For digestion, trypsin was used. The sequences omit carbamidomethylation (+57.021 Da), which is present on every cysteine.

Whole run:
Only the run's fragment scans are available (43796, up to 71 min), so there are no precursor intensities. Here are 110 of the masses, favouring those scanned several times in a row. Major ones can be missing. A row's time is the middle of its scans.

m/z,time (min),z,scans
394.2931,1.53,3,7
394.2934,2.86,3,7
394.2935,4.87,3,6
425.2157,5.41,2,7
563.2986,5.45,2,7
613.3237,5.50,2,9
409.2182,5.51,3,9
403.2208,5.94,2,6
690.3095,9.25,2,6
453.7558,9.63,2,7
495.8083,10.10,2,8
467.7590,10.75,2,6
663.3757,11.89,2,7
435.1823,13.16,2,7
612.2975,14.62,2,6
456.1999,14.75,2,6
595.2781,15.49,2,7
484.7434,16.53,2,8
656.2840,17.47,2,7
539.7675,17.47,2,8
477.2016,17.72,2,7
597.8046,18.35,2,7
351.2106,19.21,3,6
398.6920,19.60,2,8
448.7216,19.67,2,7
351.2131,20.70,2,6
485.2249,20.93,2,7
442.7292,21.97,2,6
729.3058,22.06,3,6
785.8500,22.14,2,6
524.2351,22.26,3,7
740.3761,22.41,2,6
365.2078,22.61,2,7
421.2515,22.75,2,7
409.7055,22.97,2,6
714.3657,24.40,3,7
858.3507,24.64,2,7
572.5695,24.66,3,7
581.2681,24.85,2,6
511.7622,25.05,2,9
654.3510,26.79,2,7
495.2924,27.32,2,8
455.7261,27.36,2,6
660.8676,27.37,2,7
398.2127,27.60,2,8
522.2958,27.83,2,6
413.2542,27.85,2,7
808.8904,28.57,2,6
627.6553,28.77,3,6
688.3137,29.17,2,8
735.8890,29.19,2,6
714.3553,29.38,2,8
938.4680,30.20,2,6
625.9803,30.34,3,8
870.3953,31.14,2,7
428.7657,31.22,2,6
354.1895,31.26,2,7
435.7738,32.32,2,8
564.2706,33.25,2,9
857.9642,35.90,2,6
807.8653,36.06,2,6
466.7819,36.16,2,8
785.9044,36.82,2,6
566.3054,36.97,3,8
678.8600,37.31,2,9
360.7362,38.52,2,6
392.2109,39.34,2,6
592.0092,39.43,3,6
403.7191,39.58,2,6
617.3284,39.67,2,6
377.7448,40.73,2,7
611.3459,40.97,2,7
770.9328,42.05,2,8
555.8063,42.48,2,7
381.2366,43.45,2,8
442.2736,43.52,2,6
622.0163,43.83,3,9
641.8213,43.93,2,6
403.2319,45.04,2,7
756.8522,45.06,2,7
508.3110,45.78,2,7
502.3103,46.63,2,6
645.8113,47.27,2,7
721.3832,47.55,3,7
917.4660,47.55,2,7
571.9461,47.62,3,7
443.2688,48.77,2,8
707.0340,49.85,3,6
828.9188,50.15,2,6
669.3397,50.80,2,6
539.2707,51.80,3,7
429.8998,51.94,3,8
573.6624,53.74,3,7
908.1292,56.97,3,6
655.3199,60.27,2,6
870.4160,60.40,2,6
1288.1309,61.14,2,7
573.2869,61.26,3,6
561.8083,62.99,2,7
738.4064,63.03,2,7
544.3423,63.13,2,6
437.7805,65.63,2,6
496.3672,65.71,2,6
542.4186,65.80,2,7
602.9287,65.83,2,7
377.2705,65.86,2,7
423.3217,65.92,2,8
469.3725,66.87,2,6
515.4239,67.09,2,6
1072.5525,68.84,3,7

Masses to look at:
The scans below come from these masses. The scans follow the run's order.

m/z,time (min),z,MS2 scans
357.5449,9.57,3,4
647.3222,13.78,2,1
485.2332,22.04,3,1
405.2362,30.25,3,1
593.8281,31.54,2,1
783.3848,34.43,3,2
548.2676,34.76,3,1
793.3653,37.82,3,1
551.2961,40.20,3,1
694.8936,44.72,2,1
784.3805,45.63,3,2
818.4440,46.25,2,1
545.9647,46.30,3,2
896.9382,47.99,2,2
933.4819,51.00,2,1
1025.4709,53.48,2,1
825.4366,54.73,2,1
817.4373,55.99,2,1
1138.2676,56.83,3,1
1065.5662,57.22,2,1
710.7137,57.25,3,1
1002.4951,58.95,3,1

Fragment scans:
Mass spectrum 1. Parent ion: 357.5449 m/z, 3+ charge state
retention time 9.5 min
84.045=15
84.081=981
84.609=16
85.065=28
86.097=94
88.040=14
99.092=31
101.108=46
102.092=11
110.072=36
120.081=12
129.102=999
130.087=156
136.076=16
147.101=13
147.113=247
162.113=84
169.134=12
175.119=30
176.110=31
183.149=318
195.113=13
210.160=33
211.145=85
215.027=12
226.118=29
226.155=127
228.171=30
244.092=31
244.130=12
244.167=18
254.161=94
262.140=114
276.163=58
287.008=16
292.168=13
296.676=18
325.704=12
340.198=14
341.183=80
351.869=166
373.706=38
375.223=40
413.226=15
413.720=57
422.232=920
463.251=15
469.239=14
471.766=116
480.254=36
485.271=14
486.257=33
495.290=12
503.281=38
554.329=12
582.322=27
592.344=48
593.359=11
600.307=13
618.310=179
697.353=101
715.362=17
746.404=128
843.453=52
Peptide call: KVPKDQIDK (prob. 99%)
Peak identities:
- 129.102: y1-H2O+
- 84.081: imm K-NH3
- 422.232: y7++
- 147.113: y1+
- 618.310: y5+
- 351.869: parent-NH3+++
- 130.087: y1-NH3+
- 746.404: y6+
- 226.155: int. PK
- 471.766: y8++
- 262.140: y2+
- 697.353: int. PKDQID
- 86.097: imm L/I
- 211.145: b2-NH3+
- 341.183: int. PKD
- 276.163: b5-NH3++
- 413.720: y7-NH3++
- 843.453: y7+
- 101.108: a1+
- 375.223: y3+
- 503.281: y4+
- 373.706: y6++
- 486.257: y4-NH3+
- 210.160: b2-H2O+
- 244.092: int. DQ
- 228.171: b2+
- 582.322: int. PKDQI
- 413.226: y7-H2O++
- 84.045: imm Q-NH3
- 463.251: y8-NH3++
- 469.239: int. PKDQ
- 485.271: y4-H2O+
- 88.040: imm D
- 244.130: y2-H2O+

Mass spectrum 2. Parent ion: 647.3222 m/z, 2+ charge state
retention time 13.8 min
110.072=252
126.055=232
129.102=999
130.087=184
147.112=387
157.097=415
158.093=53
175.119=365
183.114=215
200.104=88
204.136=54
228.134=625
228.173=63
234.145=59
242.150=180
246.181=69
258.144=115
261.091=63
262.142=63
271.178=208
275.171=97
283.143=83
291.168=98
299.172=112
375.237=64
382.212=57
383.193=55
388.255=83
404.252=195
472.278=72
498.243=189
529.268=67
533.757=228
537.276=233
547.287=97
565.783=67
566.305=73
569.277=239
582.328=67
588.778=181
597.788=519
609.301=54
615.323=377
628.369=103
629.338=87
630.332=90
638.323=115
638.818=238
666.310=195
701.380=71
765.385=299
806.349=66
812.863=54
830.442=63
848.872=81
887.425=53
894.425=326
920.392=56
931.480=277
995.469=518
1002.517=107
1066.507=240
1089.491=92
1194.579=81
Peptide call: VGAATETEMKEK (prob. 99%)
Peak identities:
- 129.102: a2+
- 228.134: b3+
- 597.788: y11++
- 995.469: y8+
- 157.097: b2+
- 147.112: y1+
- 894.425: y7+
- 765.385: y6+
- 1066.507: y9+
- 569.277: y10++
- 638.818: parent-NH3++
- 533.757: y9++
- 271.178: a4+
- 404.252: y3+
- 498.243: y8++
- 130.087: y1-NH3+
- 588.778: y11-H2O++
- 638.323: parent-H2O++
- 258.144: y2-H2O+
- 299.172: b4+
- 200.104: int. GAA
- 1194.579: y11+
- 529.268: b6+
- 261.091: int. EM
- 382.212: b5-H2O+
- 383.193: y6++

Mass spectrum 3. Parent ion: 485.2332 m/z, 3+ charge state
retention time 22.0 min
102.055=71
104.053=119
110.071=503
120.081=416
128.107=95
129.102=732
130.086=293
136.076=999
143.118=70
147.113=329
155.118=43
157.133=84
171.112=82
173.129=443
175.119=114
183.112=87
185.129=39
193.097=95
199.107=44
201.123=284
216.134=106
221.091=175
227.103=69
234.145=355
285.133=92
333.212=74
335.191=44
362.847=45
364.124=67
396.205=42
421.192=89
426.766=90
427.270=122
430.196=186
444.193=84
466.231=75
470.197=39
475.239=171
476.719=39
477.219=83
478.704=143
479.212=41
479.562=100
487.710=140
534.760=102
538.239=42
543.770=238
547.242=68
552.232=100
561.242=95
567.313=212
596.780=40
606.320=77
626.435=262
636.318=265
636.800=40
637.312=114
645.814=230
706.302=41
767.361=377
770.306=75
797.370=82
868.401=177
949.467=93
Peptide call: YGFHGTSHSFVSK (prob. 99%)
Peak identities:
- 136.076: imm Y
- 129.102: y1-H2O+
- 110.071: imm H
- 120.081: imm F
- 234.145: y2+
- 147.113: y1+
- 130.086: y1-NH3+
- 543.770: y10++
- 645.814: y12++
- 567.313: y5+
- 221.091: b2+
- 475.239: y9++
- 478.704: b9-H2O++
- 487.710: b9++
- 216.134: y2-H2O+
- 534.760: y10-H2O++
- 552.232: b10-H2O++
- 479.562: parent-NH3+++
- 193.097: a2+
- 561.242: b10++
- 949.467: y9+
- 285.133: int. FH
- 444.193: b8++
- 466.231: y9-H2O++
- 333.212: y3+
- 362.847: y10+++
- 396.205: y7++

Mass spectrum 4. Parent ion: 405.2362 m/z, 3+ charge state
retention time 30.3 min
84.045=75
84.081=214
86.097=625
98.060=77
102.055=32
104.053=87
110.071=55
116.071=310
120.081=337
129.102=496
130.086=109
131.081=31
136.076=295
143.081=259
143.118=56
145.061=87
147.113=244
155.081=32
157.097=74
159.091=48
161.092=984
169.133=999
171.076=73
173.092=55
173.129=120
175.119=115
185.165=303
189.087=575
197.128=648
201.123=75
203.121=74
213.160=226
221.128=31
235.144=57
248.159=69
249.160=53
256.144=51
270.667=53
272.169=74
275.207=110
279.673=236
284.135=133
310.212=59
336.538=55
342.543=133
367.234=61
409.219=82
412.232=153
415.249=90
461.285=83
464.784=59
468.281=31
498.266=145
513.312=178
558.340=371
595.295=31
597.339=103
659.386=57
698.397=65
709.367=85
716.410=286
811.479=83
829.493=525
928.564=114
Peptide call: TSPVIGTPWKK (prob. 99%)
Peak identities:
- 169.133: int. PV-CO
- 161.092: a2+
- 197.128: int. PV
- 86.097: imm L/I
- 189.087: b2+
- 829.493: y7+
- 129.102: y1-H2O+
- 558.340: y4+
- 185.165: int. VI-CO
- 716.410: y6+
- 147.113: y1+
- 279.673: y4++
- 213.160: int. VI
- 84.081: imm K-NH3
- 513.312: y9++
- 412.232: int. PWK
- 342.543: y9+++
- 928.564: y8+
- 275.207: y2+
- 130.086: y1-NH3+
- 415.249: y7++
- 461.285: y3+
- 811.479: y7-H2O+
- 171.076: b2-H2O+
- 698.397: y6-H2O+
- 367.234: int. PVIG
- 310.212: int. PVI
- 464.784: y8++
- 659.386: y5+
- 159.091: imm W
- 468.281: int. PVIGT

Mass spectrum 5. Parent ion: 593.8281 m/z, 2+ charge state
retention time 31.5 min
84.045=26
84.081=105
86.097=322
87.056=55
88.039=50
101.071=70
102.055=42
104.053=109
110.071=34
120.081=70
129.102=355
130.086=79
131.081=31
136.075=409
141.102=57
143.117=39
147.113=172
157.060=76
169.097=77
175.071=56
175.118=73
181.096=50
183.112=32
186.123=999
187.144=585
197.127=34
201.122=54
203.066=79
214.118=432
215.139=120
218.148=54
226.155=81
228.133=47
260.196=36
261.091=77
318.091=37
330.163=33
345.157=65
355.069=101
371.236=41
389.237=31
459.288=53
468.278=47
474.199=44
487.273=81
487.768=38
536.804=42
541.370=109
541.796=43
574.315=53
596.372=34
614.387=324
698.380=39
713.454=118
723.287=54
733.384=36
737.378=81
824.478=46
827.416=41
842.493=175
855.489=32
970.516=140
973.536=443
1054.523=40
Peptide call: NVMEVPKLEK (prob. 99%)
Peak identities:
- 186.123: a2+
- 973.536: y8+
- 214.118: b2+
- 129.102: y1-H2O+
- 614.387: y5+
- 86.097: imm L/I
- 842.493: y7+
- 147.113: y1+
- 713.454: y6+
- 104.053: imm M
- 84.081: imm K-NH3
- 226.155: int. PK
- 487.273: y8++
- 130.086: y1-NH3+
- 261.091: int. ME
- 345.157: b3+
- 87.056: a1+
- 468.278: int. PKLE
- 824.478: y7-H2O+
- 474.199: b4+
- 536.804: y9++
- 102.055: imm E
- 596.372: y5-H2O+
- 197.127: int. VP
- 389.237: y3+
- 84.045: imm E-H2O

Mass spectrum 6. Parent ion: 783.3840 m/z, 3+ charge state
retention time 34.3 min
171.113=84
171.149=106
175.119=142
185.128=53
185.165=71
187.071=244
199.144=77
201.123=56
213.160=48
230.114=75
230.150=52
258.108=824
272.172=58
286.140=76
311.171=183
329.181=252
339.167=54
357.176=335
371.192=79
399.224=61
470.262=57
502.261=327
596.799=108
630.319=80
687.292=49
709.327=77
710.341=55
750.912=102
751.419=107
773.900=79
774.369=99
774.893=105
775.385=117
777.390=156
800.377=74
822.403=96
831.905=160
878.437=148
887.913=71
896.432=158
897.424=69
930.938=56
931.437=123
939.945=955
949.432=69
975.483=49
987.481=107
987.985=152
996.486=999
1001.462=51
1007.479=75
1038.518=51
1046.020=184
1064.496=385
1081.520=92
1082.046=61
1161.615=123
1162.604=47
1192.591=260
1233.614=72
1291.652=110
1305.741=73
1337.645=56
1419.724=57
Peptide call: ADAVLSENEQVKGETFQPTER (prob. 99%)
Peak identities:
- 996.486: y17++
- 939.945: y16++
- 258.108: b3+
- 1064.496: y9+
- 357.176: b4+
- 502.261: y4+
- 1192.591: y10+
- 329.181: a4+
- 187.071: b2+
- 1046.020: y18++
- 831.905: y14++
- 896.432: y15++
- 777.390: y6+
- 987.985: y17-H2O++ isotope
- 878.437: y7+
- 175.119: y1+
- 931.437: y16-NH3++
- 1291.652: y11+
- 596.799: y10++
- 987.481: y17-H2O++
- 774.893: y13++
- 171.113: int. AV
- 630.319: y5+
- 286.140: int. DAV
- 230.114: a3+
- 1007.479: y8+
- 800.377: b8+
- 185.165: int. VL-CO
- 887.913: y15-NH3++
- 399.224: int. DAVL
- 1419.724: y12+
- 470.262: b5+
- 201.123: int. LS
- 930.938: y16-H2O++
- 339.167: b4-H2O+
- 213.160: int. VL

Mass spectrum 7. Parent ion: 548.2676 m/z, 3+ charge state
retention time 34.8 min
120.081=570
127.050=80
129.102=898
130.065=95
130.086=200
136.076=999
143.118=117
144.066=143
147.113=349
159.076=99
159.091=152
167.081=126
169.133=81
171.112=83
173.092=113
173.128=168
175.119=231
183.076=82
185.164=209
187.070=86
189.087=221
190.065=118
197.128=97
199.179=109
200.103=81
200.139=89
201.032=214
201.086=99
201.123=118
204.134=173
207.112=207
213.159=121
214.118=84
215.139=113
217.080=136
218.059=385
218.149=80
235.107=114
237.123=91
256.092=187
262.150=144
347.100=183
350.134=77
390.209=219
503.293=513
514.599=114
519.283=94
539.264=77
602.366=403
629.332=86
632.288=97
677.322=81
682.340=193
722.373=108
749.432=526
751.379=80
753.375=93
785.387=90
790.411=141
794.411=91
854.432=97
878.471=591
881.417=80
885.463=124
Peptide call: none found
A peptide near this m/z would explain some peaks: GCEFVLQSR/2 at m/z 548.27, with y1+ 175.119, b2+ 218.059, y2+ 262.150, b3+ 347.100, y3+ 390.209, y4+ 503.293, y5+ 602.366, y6+ 749.432, y7+ 878.471

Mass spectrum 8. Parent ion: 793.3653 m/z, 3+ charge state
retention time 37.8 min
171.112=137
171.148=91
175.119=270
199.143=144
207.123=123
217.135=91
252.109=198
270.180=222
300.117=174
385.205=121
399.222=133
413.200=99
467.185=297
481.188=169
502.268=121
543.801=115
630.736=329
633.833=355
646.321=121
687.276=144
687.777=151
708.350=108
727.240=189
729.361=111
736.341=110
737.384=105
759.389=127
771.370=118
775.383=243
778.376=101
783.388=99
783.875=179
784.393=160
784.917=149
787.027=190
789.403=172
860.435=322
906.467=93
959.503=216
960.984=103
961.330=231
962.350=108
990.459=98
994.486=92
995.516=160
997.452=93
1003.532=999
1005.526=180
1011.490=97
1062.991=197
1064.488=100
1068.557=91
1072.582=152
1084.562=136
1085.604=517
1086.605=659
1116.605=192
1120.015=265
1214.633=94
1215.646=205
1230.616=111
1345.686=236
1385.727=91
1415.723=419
Peptide call: HNDEACPHPSDIPFLNQQTR selected as M+2 (prob. 90%)
Peak identities:
- 1003.532: y8+
- 1415.723: y12+
- 630.736: b11++
- 175.119: y1+
- 1120.015: y19++
- 1215.646: y10-NH3+ isotope
- 252.109: b2+
- 1062.991: y18++
- 1116.605: y9+
- 787.027: parent-NH3+++
- 727.240: b6+
- 300.117: int. PSD
- 481.188: b8++
- 687.777: b12++ isotope
- 687.276: b12++
- 646.321: y5+
- 502.268: y8++
- 413.200: int. PSDI
- 1214.633: y10-NH3+
- 906.467: y7+

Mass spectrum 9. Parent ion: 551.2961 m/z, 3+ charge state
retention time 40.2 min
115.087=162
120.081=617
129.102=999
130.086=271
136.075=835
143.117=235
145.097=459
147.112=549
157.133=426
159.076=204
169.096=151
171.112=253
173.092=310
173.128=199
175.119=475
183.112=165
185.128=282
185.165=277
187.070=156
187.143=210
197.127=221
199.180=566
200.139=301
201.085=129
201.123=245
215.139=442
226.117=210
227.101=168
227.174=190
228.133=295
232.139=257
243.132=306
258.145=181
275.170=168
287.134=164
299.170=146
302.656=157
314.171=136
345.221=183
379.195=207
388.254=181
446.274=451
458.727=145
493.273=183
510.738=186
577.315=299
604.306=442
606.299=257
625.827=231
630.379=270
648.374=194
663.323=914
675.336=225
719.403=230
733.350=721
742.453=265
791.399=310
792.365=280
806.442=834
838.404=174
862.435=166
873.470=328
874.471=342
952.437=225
Peptide call: KYSPQEISAM[Oxidation]ILQK (prob. 99%)
Peak identities:
- 129.102: y1-H2O+
- 136.075: imm Y
- 806.442: y7+
- 733.350: b6+
- 147.112: y1+
- 604.306: b5+
- 130.086: y1-NH3+
- 719.403: y6+
- 379.195: b3+
- 648.374: y5+
- 258.145: y2-NH3+
- 388.254: y3+
- 275.170: y2+
- 302.656: b5++
- 458.727: b8-NH3++
Likely also present: KWYVVDAEGCTLGR/3 at m/z 551.94, with y1+ 175.119, y2+ 232.139, y3+ 345.221, y4+ 446.274, b4+ 577.315, y5+ 606.299, y6+ 663.323, y7+ 792.365

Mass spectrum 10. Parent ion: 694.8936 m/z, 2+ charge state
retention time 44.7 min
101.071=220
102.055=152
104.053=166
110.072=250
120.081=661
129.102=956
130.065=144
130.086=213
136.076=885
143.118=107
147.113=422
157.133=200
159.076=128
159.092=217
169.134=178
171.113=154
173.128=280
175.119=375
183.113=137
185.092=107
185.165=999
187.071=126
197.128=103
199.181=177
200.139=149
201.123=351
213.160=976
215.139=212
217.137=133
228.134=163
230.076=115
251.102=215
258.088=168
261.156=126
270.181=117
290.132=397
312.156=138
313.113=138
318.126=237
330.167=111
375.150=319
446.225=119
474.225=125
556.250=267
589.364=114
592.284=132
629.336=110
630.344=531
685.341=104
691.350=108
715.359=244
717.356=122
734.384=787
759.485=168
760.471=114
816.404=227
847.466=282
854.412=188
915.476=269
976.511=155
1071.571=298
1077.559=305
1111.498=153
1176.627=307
Peptide call: IVVTELPYNVNK (prob. 99%)
Peak identities:
- 185.165: a2+
- 213.160: b2+
- 129.102: y1-H2O+
- 136.076: imm Y
- 734.384: y6+
- 147.113: y1+
- 1176.627: y10+
- 1077.559: y9+
- 847.466: y7+
- 130.086: y1-NH3+
- 976.511: y8+
- 102.055: imm E
- 312.156: int. VTE-H2O
- 261.156: y2+
- 717.356: y6-NH3+
- 330.167: int. VTE

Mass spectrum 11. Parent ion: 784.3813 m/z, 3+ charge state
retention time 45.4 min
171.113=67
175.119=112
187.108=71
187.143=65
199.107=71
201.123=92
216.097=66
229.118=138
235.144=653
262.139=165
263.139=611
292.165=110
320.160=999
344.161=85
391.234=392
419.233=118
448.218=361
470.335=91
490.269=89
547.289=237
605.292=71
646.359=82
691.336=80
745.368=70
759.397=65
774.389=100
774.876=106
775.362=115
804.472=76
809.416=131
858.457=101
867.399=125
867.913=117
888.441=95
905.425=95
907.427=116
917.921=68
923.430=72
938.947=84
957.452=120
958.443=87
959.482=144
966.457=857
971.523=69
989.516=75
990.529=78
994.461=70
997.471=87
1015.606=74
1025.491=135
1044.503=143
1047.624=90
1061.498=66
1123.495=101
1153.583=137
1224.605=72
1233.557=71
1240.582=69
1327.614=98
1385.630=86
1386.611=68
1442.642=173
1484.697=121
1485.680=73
Peptide call: LTDKADTILM[Oxidation]NCAECEPLLK (prob. 90%)
Peak identities:
- 959.482: y8+
- 858.457: b8+
- 888.441: y7+
- 470.335: y4+
- 1233.557: y10+
- 745.368: b7+
- 971.523: b9+
- 187.143: y3++
- 759.397: y6+

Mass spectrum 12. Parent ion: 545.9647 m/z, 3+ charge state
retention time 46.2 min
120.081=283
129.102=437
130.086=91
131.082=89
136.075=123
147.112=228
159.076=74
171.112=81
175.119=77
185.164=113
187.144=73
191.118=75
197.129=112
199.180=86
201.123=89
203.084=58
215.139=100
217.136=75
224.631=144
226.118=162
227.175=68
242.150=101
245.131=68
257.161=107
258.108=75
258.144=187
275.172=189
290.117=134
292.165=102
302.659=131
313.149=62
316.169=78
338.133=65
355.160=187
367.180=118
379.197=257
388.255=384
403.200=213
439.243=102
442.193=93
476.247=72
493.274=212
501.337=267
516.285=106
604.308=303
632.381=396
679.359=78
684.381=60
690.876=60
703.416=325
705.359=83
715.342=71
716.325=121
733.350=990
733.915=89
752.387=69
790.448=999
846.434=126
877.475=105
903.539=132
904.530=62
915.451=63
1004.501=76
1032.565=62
Relative to scan 9, this peptide measures about 15.99 Da lighter. Shared peaks include scan 9's b3+, b5+, b5++, b6+, y1+, y2+ and y3+. Moved by the same mass: scan 9's y5+ to 632.381, y6+ to 703.416, y7+ to 790.448.
Peptide call: KYSPQEISAMILQK (prob. 99%)
Peak identities:
- 790.448: y7+
- 733.350: b6+
- 129.102: y1-H2O+
- 632.381: y5+
- 388.255: y3+
- 703.416: y6+
- 604.308: b5+
- 501.337: y4+
- 379.197: b3+
- 147.112: y1+
- 403.200: int. ISAM
- 275.172: y2+
- 355.160: int. PQE
- 258.144: y2-NH3+
- 226.118: int. PQ
- 290.117: int. SAM
- 903.539: y8+
- 302.659: b5++
- 846.434: b7+
- 136.075: imm Y
- 716.325: b6-NH3+
- 367.180: b6++
- 257.161: y2-H2O+
- 292.165: b2+
- 242.150: int. LQ
- 442.193: int. SPQE
- 130.086: y1-NH3+
- 131.082: int. SA-CO
- 201.123: int. IS
- 199.180: int. IL-CO
- 705.359: a6+
- 316.169: int. AMI
- 1004.501: b9+
- 258.108: int. QE
- 217.136: int. MI-CO
- 159.076: int. SA
- 476.247: b4+
- 715.342: b6-H2O+
- 227.175: int. IL
- 245.131: int. MI
- 915.451: b8-H2O+
- 313.149: int. SPQ
- 1032.565: y9+
- 203.084: int. AM

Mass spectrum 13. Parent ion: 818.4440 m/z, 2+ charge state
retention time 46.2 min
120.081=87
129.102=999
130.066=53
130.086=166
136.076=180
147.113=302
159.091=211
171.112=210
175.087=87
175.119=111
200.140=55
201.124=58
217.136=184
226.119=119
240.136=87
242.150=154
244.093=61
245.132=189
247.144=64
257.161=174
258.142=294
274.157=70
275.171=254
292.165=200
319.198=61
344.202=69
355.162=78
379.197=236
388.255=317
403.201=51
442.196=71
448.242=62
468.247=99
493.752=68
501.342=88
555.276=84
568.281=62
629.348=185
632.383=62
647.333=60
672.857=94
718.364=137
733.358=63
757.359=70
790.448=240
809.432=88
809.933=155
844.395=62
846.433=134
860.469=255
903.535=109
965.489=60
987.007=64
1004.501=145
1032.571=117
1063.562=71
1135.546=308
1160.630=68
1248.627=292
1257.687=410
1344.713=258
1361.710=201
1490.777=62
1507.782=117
The same neutral mass as scan 12, in a different charge state and at about the same time. Shared peaks include scan 12's y1+, y2+, y3+, y4+, y5+, y7+, y8+ and y9+.
Peptide call: KYSPQEISAMILQK (prob. 99%)
Peak identities:
- 129.102: y1-H2O+
- 1257.687: y11+
- 388.255: y3+
- 1135.546: b10+
- 147.113: y1+
- 258.142: y2-NH3+
- 1248.627: b11+
- 1344.713: y12+
- 275.171: y2+
- 790.448: y7+
- 379.197: b3+
- 1361.710: b12+
- 292.165: b2+
- 245.132: int. MI
- 629.348: y11++
- 217.136: int. MI-CO
- 136.076: imm Y
- 257.161: y2-H2O+
- 130.086: y1-NH3+
- 809.933: parent-NH3++
- 242.150: int. LQ
- 1004.501: b9+
- 846.433: b7+
- 226.119: int. PQ
- 1032.571: y9+
- 1507.782: y13+
- 903.535: y8+
- 468.247: int. PQEI
- 672.857: y12++
- 501.342: y4+
- 809.432: parent-H2O++
- 555.276: int. PQEIS
- 355.162: int. PQE
- 442.196: int. SPQE
- 274.157: b2-H2O+
- 1160.630: y10+
- 493.752: b9-H2O++
- 733.358: b6+
- 568.281: b10++
- 632.383: y5+
- 201.124: int. IS
- 403.201: int. ISAM

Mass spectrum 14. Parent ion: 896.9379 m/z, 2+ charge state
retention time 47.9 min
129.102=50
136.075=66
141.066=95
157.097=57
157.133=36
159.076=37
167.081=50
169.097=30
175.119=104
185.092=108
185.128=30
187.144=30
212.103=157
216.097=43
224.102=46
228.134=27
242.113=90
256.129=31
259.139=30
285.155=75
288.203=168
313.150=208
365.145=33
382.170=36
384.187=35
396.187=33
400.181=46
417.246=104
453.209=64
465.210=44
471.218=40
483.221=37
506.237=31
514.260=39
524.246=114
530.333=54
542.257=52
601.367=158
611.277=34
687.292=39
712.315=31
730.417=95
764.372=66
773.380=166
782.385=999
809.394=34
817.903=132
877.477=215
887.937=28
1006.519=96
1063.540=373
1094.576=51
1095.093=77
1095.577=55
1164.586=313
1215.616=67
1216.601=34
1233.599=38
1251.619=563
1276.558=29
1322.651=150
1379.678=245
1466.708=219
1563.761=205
Peptide call: GTAPSGASTGEFEALELR (prob. 99%)
Peak identities:
- 782.385: y15++
- 1251.619: y11+
- 1063.540: y9+
- 1164.586: y10+
- 1379.678: y13+
- 1466.708: y14+
- 877.477: y7+
- 313.150: int. APSG
- 1563.761: y15+
- 288.203: y2+
- 773.380: y15-H2O++
- 601.367: y5+
- 212.103: b3-H2O+
- 1322.651: y12+
- 817.903: y16++
- 524.246: b7-H2O+
- 185.092: int. PS
- 175.119: y1+
- 417.246: y3+
- 1006.519: y8+
- 141.066: b2-H2O+
- 242.113: int. PSG
- 453.209: b6-H2O+
- 157.097: int. PS-CO
- 530.333: y4+
- 542.257: b7+
- 167.081: int. PS-H2O
- 400.181: int. PSGAS
- 224.102: int. PSG-H2O
- 216.097: int. SGA
- 471.218: b6+
- 514.260: a7+
- 1233.599: y11-H2O+
- 159.076: b2+
- 157.133: int. AL-CO
- 809.394: y16-NH3++
- 611.277: b8-H2O+
- 396.187: b5-H2O+
- 256.129: int. APS
- 169.097: int. AP
- 185.128: int. AL
- 887.937: parent-H2O++

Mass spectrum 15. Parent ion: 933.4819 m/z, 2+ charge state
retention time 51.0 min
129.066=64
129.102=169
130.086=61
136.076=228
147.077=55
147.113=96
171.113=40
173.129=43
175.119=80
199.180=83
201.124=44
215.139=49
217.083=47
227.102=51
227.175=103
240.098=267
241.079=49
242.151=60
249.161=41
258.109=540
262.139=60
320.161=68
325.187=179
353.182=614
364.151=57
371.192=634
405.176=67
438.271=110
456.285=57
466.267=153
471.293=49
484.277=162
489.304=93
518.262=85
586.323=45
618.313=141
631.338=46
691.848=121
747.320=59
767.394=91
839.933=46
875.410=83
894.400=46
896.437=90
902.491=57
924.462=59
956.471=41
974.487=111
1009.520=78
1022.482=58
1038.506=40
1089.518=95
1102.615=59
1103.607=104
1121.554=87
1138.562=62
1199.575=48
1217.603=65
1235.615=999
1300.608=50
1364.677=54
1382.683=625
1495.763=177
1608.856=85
Peptide call: EQIIFPEIEYDKVDK (prob. 50%); else EQLIFPEIEYDKVDK (prob. 50%)
The sequence fits with Ile and with Leu.
Peak identities (top candidate):
- 1235.615: y10+
- 371.192: b3+
- 1382.683: y11+
- 353.182: b3-H2O+
- 258.109: b2+
- 240.098: b2-H2O+
- 136.076: imm Y
- 1495.763: y12+
- 129.102: y1-H2O+
- 484.277: b4+
- 466.267: b4-H2O+
- 618.313: y10++
- 691.848: y11++
- 227.175: int. II
- 147.113: y1+
- 489.304: y4+
- 767.394: y6+
- 896.437: y7+
- 1608.856: y13+
- 199.180: int. II-CO
- 1009.520: y8+
- 1217.603: y10-H2O+
- 1138.562: y9+
- 130.086: y1-NH3+
- 242.151: int. QI
- 262.139: y2+
- 747.320: int. PEIEYD
- 456.285: a4+
- 1364.677: y11-H2O+
- 227.102: int. PE
- 241.079: b2-NH3+
- 471.293: y4-H2O+
- 586.323: y5-H2O+

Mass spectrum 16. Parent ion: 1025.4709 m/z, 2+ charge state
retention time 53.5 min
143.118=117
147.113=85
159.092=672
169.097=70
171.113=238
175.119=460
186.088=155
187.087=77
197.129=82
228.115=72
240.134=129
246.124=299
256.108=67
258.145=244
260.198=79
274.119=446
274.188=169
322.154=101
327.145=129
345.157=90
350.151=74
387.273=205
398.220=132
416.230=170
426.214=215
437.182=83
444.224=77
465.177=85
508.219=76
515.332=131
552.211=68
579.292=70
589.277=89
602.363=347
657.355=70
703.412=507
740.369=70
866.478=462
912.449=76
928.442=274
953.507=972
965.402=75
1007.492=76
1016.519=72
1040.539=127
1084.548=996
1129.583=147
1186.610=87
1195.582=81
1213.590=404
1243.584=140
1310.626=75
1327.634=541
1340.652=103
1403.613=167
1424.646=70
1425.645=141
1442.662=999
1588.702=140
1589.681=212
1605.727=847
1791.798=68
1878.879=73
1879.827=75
Peptide call: VASWYDNEMSYTSQLVR selected as M+1 (prob. 99%)
Peak identities:
- 1442.662: y12+
- 1084.548: y9+
- 953.507: y8+
- 1605.727: y13+
- 159.092: imm W
- 1327.634: y11+
- 703.412: y6+
- 866.478: y7+
- 175.119: y1+
- 274.119: int. SW
- 1213.590: y10+
- 602.363: y5+
- 246.124: int. SW-CO
- 258.145: b3+
- 171.113: b2+
- 426.214: b4-H2O+
- 387.273: y3+
- 416.230: a4+
- 274.188: y2+
- 1425.645: y12-NH3+
- 1588.702: y13-NH3+
- 515.332: y4+
- 327.145: int. ASW-H2O
- 240.134: b3-H2O+
- 143.118: a2+
- 322.154: int. WY-CO
- 345.157: int. ASW
- 589.277: b5-H2O+
- 465.177: int. WYD
- 437.182: int. SWY
- 1195.582: y10-H2O+
- 444.224: b4+
- 508.219: int. ASWY
- 965.402: b8+
- 350.151: int. WY
- 1424.646: y12-H2O+
- 1791.798: y14+
- 552.211: int. SWYD
- 256.108: int. SW-H2O

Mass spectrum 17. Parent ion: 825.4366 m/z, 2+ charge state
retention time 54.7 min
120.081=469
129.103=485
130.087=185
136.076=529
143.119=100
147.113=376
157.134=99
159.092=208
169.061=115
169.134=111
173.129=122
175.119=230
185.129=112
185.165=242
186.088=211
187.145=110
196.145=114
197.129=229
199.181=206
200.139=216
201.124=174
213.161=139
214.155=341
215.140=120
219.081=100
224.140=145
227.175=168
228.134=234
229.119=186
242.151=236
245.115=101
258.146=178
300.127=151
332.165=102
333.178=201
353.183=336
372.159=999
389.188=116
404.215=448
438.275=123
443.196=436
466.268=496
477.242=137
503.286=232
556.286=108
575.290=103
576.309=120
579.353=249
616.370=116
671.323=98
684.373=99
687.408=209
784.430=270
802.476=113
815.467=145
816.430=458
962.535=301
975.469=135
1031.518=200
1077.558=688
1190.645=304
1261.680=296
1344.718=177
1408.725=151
Peptide call: QLM[Oxidation]ALDFQALVAGEK (prob. 90%)
Peak identities:
- 372.159: b3-NH3+
- 1077.558: y10+
- 129.103: y1-H2O+
- 120.081: imm F
- 816.430: parent-H2O++
- 404.215: y4+
- 443.196: b4-NH3+
- 147.113: y1+
- 214.155: a2+
- 1190.645: y11+
- 962.535: y9+
- 1261.680: y12+
- 185.165: int. LV-CO
- 242.151: b2+
- 228.134: int. VAG
- 503.286: y5+
- 687.408: y7+
- 333.178: y3+
- 229.119: int. LD
- 130.087: y1-NH3+
- 258.146: y2-H2O+
- 1344.718: y13-CH4SO+
- 201.124: int. LD-CO
- 1408.725: y13+
- 224.140: b2-H2O+
- 815.467: y8+
- 213.161: int. LV
- 389.188: b3+
- 616.370: y6+
- 185.129: int. AL
- 556.286: b5-NH3+
- 332.165: int. LM[Oxidation]A
- 219.081: int. M[Oxidation]A
- 157.134: int. AL-CO

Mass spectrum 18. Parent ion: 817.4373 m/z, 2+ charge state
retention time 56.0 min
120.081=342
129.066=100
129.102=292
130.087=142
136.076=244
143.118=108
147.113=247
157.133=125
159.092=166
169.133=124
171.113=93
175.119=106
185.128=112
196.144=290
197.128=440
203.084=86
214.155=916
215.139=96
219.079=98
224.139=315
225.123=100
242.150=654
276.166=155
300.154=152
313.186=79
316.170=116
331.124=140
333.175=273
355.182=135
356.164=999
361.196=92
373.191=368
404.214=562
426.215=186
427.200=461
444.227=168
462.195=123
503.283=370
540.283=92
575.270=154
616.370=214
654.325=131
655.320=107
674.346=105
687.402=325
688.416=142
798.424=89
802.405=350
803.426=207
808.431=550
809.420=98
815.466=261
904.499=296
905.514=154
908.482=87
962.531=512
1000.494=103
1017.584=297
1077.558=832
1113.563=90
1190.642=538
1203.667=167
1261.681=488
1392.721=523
Compared with scan 17, this peptide measures about 16.00 Da lighter. Shared peaks include that scan's y5+, y6+, y7+, y8+, y9+, y10+, y11+ and y12+. Moved by the same mass: scan 17's b3+ to 373.191, y13+ to 1392.721.
Peptide call: QLMALDFQALVAGEK (prob. 99%)
Peak identities:
- 356.164: b3-NH3+
- 214.155: a2+
- 1077.558: y10+
- 242.150: b2+
- 404.214: y4+
- 808.431: parent-H2O++
- 1190.642: y11+
- 1392.721: y13+
- 962.531: y9+
- 1261.681: y12+
- 427.200: b4-NH3+
- 503.283: y5+
- 373.191: b3+
- 120.081: imm F
- 687.402: y7+
- 224.139: b2-H2O+
- 129.102: y1-H2O+
- 333.175: y3+
- 815.466: y8+
- 147.113: y1+
- 616.370: y6+
- 426.215: b4-H2O+
- 444.227: b4+
- 300.154: int. ALD
- 130.087: y1-NH3+
- 355.182: b3-H2O+
- 654.325: b6-H2O+
- 157.133: int. AL-CO
- 462.195: int. DFQA
- 316.170: int. LMA
- 185.128: int. AL
- 143.118: int. VA-CO
- 1000.494: b9-H2O+
- 225.123: b2-NH3+
- 129.066: int. AG
- 171.113: int. VA
- 540.283: b5-NH3+
- 203.084: int. MA
- 313.186: int. QAL

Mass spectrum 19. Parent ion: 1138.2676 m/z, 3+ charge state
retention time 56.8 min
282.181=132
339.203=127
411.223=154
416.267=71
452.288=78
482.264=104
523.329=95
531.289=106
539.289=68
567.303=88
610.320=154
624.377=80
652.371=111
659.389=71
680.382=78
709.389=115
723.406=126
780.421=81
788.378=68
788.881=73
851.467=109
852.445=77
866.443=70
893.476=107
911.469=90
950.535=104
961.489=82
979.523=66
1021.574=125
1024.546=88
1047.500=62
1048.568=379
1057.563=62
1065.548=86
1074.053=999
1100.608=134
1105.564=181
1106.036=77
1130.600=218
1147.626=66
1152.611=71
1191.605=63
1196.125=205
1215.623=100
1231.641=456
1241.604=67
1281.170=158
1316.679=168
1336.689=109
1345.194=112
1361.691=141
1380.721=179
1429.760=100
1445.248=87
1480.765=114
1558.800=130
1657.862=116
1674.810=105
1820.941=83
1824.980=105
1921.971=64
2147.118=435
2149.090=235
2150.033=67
Peptide call: AGLPIAEAQVAMIPQTYVELTDEQALKDLQR selected as M+1 (prob. 99%)
Peak identities:
- 1074.053: y18++
- 1231.641: y21++
- 2147.118: y18+
- 1130.600: y19++
- 1196.125: y20++
- 1380.721: y24++
- 1316.679: y11+
- 1281.170: y22++
- 610.320: int. PIAEAQ
- 411.223: int. PIAE
- 1100.608: y9+
- 282.181: int. PIA
- 1558.800: y13+
- 339.203: b4+
- 723.406: b8+
- 1021.574: b11+
- 1657.862: y14+
- 1480.765: y26++
- 1345.194: y23++
- 652.371: b7+
- 1336.689: y23-NH3++
- 851.467: b9+
- 531.289: y4+
- 950.535: b10+
- 482.264: int. PIAEA
- 1429.760: y12+
- 1215.623: y10+
- 523.329: b6+
- 1445.248: y25++
- 1065.548: y18-NH3++
- 1820.941: y15+
- 961.489: y16++
- 624.377: a7+
- 452.288: b5+
- 416.267: y3+
- 659.389: y5+
- 1152.611: b12+
- 1921.971: y16+

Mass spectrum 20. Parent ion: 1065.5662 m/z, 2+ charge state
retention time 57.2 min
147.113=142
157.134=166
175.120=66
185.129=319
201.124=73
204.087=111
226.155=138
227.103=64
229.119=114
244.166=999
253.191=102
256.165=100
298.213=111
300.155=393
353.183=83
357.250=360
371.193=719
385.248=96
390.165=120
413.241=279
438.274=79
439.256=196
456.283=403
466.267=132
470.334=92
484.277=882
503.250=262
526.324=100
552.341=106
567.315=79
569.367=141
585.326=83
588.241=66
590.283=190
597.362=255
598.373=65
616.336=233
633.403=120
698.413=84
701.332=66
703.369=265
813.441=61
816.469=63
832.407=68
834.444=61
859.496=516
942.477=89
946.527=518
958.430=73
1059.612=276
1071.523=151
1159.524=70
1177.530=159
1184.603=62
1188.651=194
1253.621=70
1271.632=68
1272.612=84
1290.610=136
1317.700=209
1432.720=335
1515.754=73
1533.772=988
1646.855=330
Peptide call: ALADLITDEELSPEYIIPK (prob. 99%)
Peak identities:
- 244.166: y2+
- 1533.772: y13+
- 484.277: b5+
- 371.193: b4+
- 946.527: y8+
- 859.496: y7+
- 456.283: a5+
- 300.155: int. LAD
- 357.250: y3+
- 1432.720: y12+
- 1646.855: y14+
- 185.129: b2+
- 413.241: int. LADL
- 1059.612: y9+
- 503.250: int. PEYI
- 597.362: b6+
- 616.336: int. PEYII
- 1317.700: y11+
- 1188.651: y10+
- 157.134: a2+
- 1071.523: b10+
- 147.113: y1+
- 569.367: a6+
- 226.155: y2-H2O+
- 466.267: b5-H2O+
- 633.403: y5+
- 390.165: int. PEY
- 229.119: int. DL
- 256.165: b3+
- 470.334: y4+
- 942.477: b9+
- 698.413: b7+
- 353.183: b4-H2O+
- 1515.754: y13-H2O+
- 201.124: int. LS
- 1253.621: b12-H2O+
- 1271.632: b12+
- 227.103: int. PE
- 1184.603: b11+
- 813.441: b8+

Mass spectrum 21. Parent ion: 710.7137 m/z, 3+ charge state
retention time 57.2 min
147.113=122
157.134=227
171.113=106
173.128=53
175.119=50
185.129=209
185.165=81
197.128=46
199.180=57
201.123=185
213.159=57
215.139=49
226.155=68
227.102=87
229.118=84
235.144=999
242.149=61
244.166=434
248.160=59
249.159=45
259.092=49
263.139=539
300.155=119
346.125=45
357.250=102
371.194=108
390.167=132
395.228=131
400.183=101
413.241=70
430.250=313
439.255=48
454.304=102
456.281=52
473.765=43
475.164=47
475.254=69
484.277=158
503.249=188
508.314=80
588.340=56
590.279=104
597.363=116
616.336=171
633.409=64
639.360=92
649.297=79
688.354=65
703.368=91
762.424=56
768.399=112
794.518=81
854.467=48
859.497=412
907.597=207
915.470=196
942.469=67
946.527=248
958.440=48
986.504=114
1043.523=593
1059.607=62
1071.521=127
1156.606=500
Same neutral mass as scan 20, at another charge and at about the same time. Shared peaks include scan 20's b9+, b10+, y1+, y2+, y3+, y7+, y8+ and y9+.
Peptide call: ALADLITDEELSPEYIIPK (prob. 99%)
Peak identities:
- 244.166: y2+
- 859.497: y7+
- 430.250: y7++
- 946.527: y8+
- 157.134: a2+
- 185.129: b2+
- 503.249: int. PEYI
- 616.336: int. PEYII
- 484.277: b5+
- 390.167: int. PEY
- 1071.521: b10+
- 147.113: y1+
- 300.155: int. LAD
- 597.363: b6+
- 371.194: b4+
- 357.250: y3+
- 413.241: int. LADL
- 226.155: y2-H2O+
- 942.469: b9+
- 1059.607: y9+
- 456.281: a5+
- 475.164: int. TDEE
- 346.125: int. TDE
- 473.765: y8++
Likely also present: YVIGAFEMLFTK/2 at m/z 709.87, with y2+ 248.160, b2+ 263.139, y3+ 395.228, y4+ 508.314, y6+ 768.399, y7+ 915.470, y8+ 986.504, y9+ 1043.523, y10+ 1156.606

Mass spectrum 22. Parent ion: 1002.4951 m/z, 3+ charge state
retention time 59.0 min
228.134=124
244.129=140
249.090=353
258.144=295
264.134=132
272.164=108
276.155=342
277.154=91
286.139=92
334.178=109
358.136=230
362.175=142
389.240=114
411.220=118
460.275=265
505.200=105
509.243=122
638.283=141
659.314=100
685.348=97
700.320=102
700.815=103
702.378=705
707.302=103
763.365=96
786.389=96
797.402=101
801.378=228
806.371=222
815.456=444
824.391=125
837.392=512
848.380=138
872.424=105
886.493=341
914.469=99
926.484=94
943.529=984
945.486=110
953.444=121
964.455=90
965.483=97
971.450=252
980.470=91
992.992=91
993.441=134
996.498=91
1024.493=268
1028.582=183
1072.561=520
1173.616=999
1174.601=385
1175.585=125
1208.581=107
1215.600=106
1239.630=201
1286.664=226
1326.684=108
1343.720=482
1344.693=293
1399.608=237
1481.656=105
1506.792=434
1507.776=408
Peptide call: M[Oxidation]TLFESVFAGNDAVYGLTEGAINQAIEK selected as M+1 (prob. 98%)
Peak identities:
- 1173.616: y11+
- 943.529: y9+
- 702.378: y6+
- 1072.561: y10+
- 1343.720: y13+
- 815.456: y7+
- 1506.792: y14+
- 249.090: b2+
- 276.155: y2+
- 886.493: y8+
- 258.144: y2-H2O+
- 1024.493: b9-H2O+
- 460.275: y4+
- 971.450: b8+
- 1399.608: b13+
- 358.136: int. AGND
- 806.371: b7-H2O+
- 1239.630: y24-H2O++
- 362.175: b3+
- 638.283: b5+
- 824.391: b7+
- 1175.585: y23-NH3++
- 228.134: int. IN
- 509.243: b4+
- 953.444: b8-H2O+
- 389.240: y3+
- 334.178: a3+
- 1326.684: y13-NH3+
- 1481.656: b14-NH3+
- 707.302: b6-H2O+
- 685.348: y6-NH3+
- 926.484: y9-NH3+
- 286.139: int. DAV
- 996.498: parent-NH3+++

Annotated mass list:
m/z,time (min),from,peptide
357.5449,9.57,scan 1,KVPKDQIDK
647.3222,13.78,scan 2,VGAATETEMKEK
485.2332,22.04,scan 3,YGFHGTSHSFVSK
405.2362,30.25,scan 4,TSPVIGTPWKK
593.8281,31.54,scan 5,NVMEVPKLEK
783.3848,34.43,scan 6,ADAVLSENEQVKGETFQPTER
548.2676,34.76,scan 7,unknown
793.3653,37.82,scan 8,HNDEACPHPSDIPFLNQQTR selected as M+2
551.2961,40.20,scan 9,KYSPQEISAM[Oxidation]ILQK
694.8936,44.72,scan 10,IVVTELPYNVNK
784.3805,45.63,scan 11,LTDKADTILM[Oxidation]NCAECEPLLK
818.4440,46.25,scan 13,KYSPQEISAMILQK
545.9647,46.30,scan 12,KYSPQEISAMILQK
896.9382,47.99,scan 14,GTAPSGASTGEFEALELR
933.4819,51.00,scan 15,EQIIFPEIEYDKVDK (I or L uncertain)
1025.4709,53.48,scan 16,VASWYDNEMSYTSQLVR selected as M+1
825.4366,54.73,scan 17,QLM[Oxidation]ALDFQALVAGEK
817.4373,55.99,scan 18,QLMALDFQALVAGEK
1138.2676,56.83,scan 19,AGLPIAEAQVAMIPQTYVELTDEQALKDLQR selected as M+1
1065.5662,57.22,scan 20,ALADLITDEELSPEYIIPK
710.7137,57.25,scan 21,ALADLITDEELSPEYIIPK
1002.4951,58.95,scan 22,M[Oxidation]TLFESVFAGNDAVYGLTEGAINQAIEK selected as M+1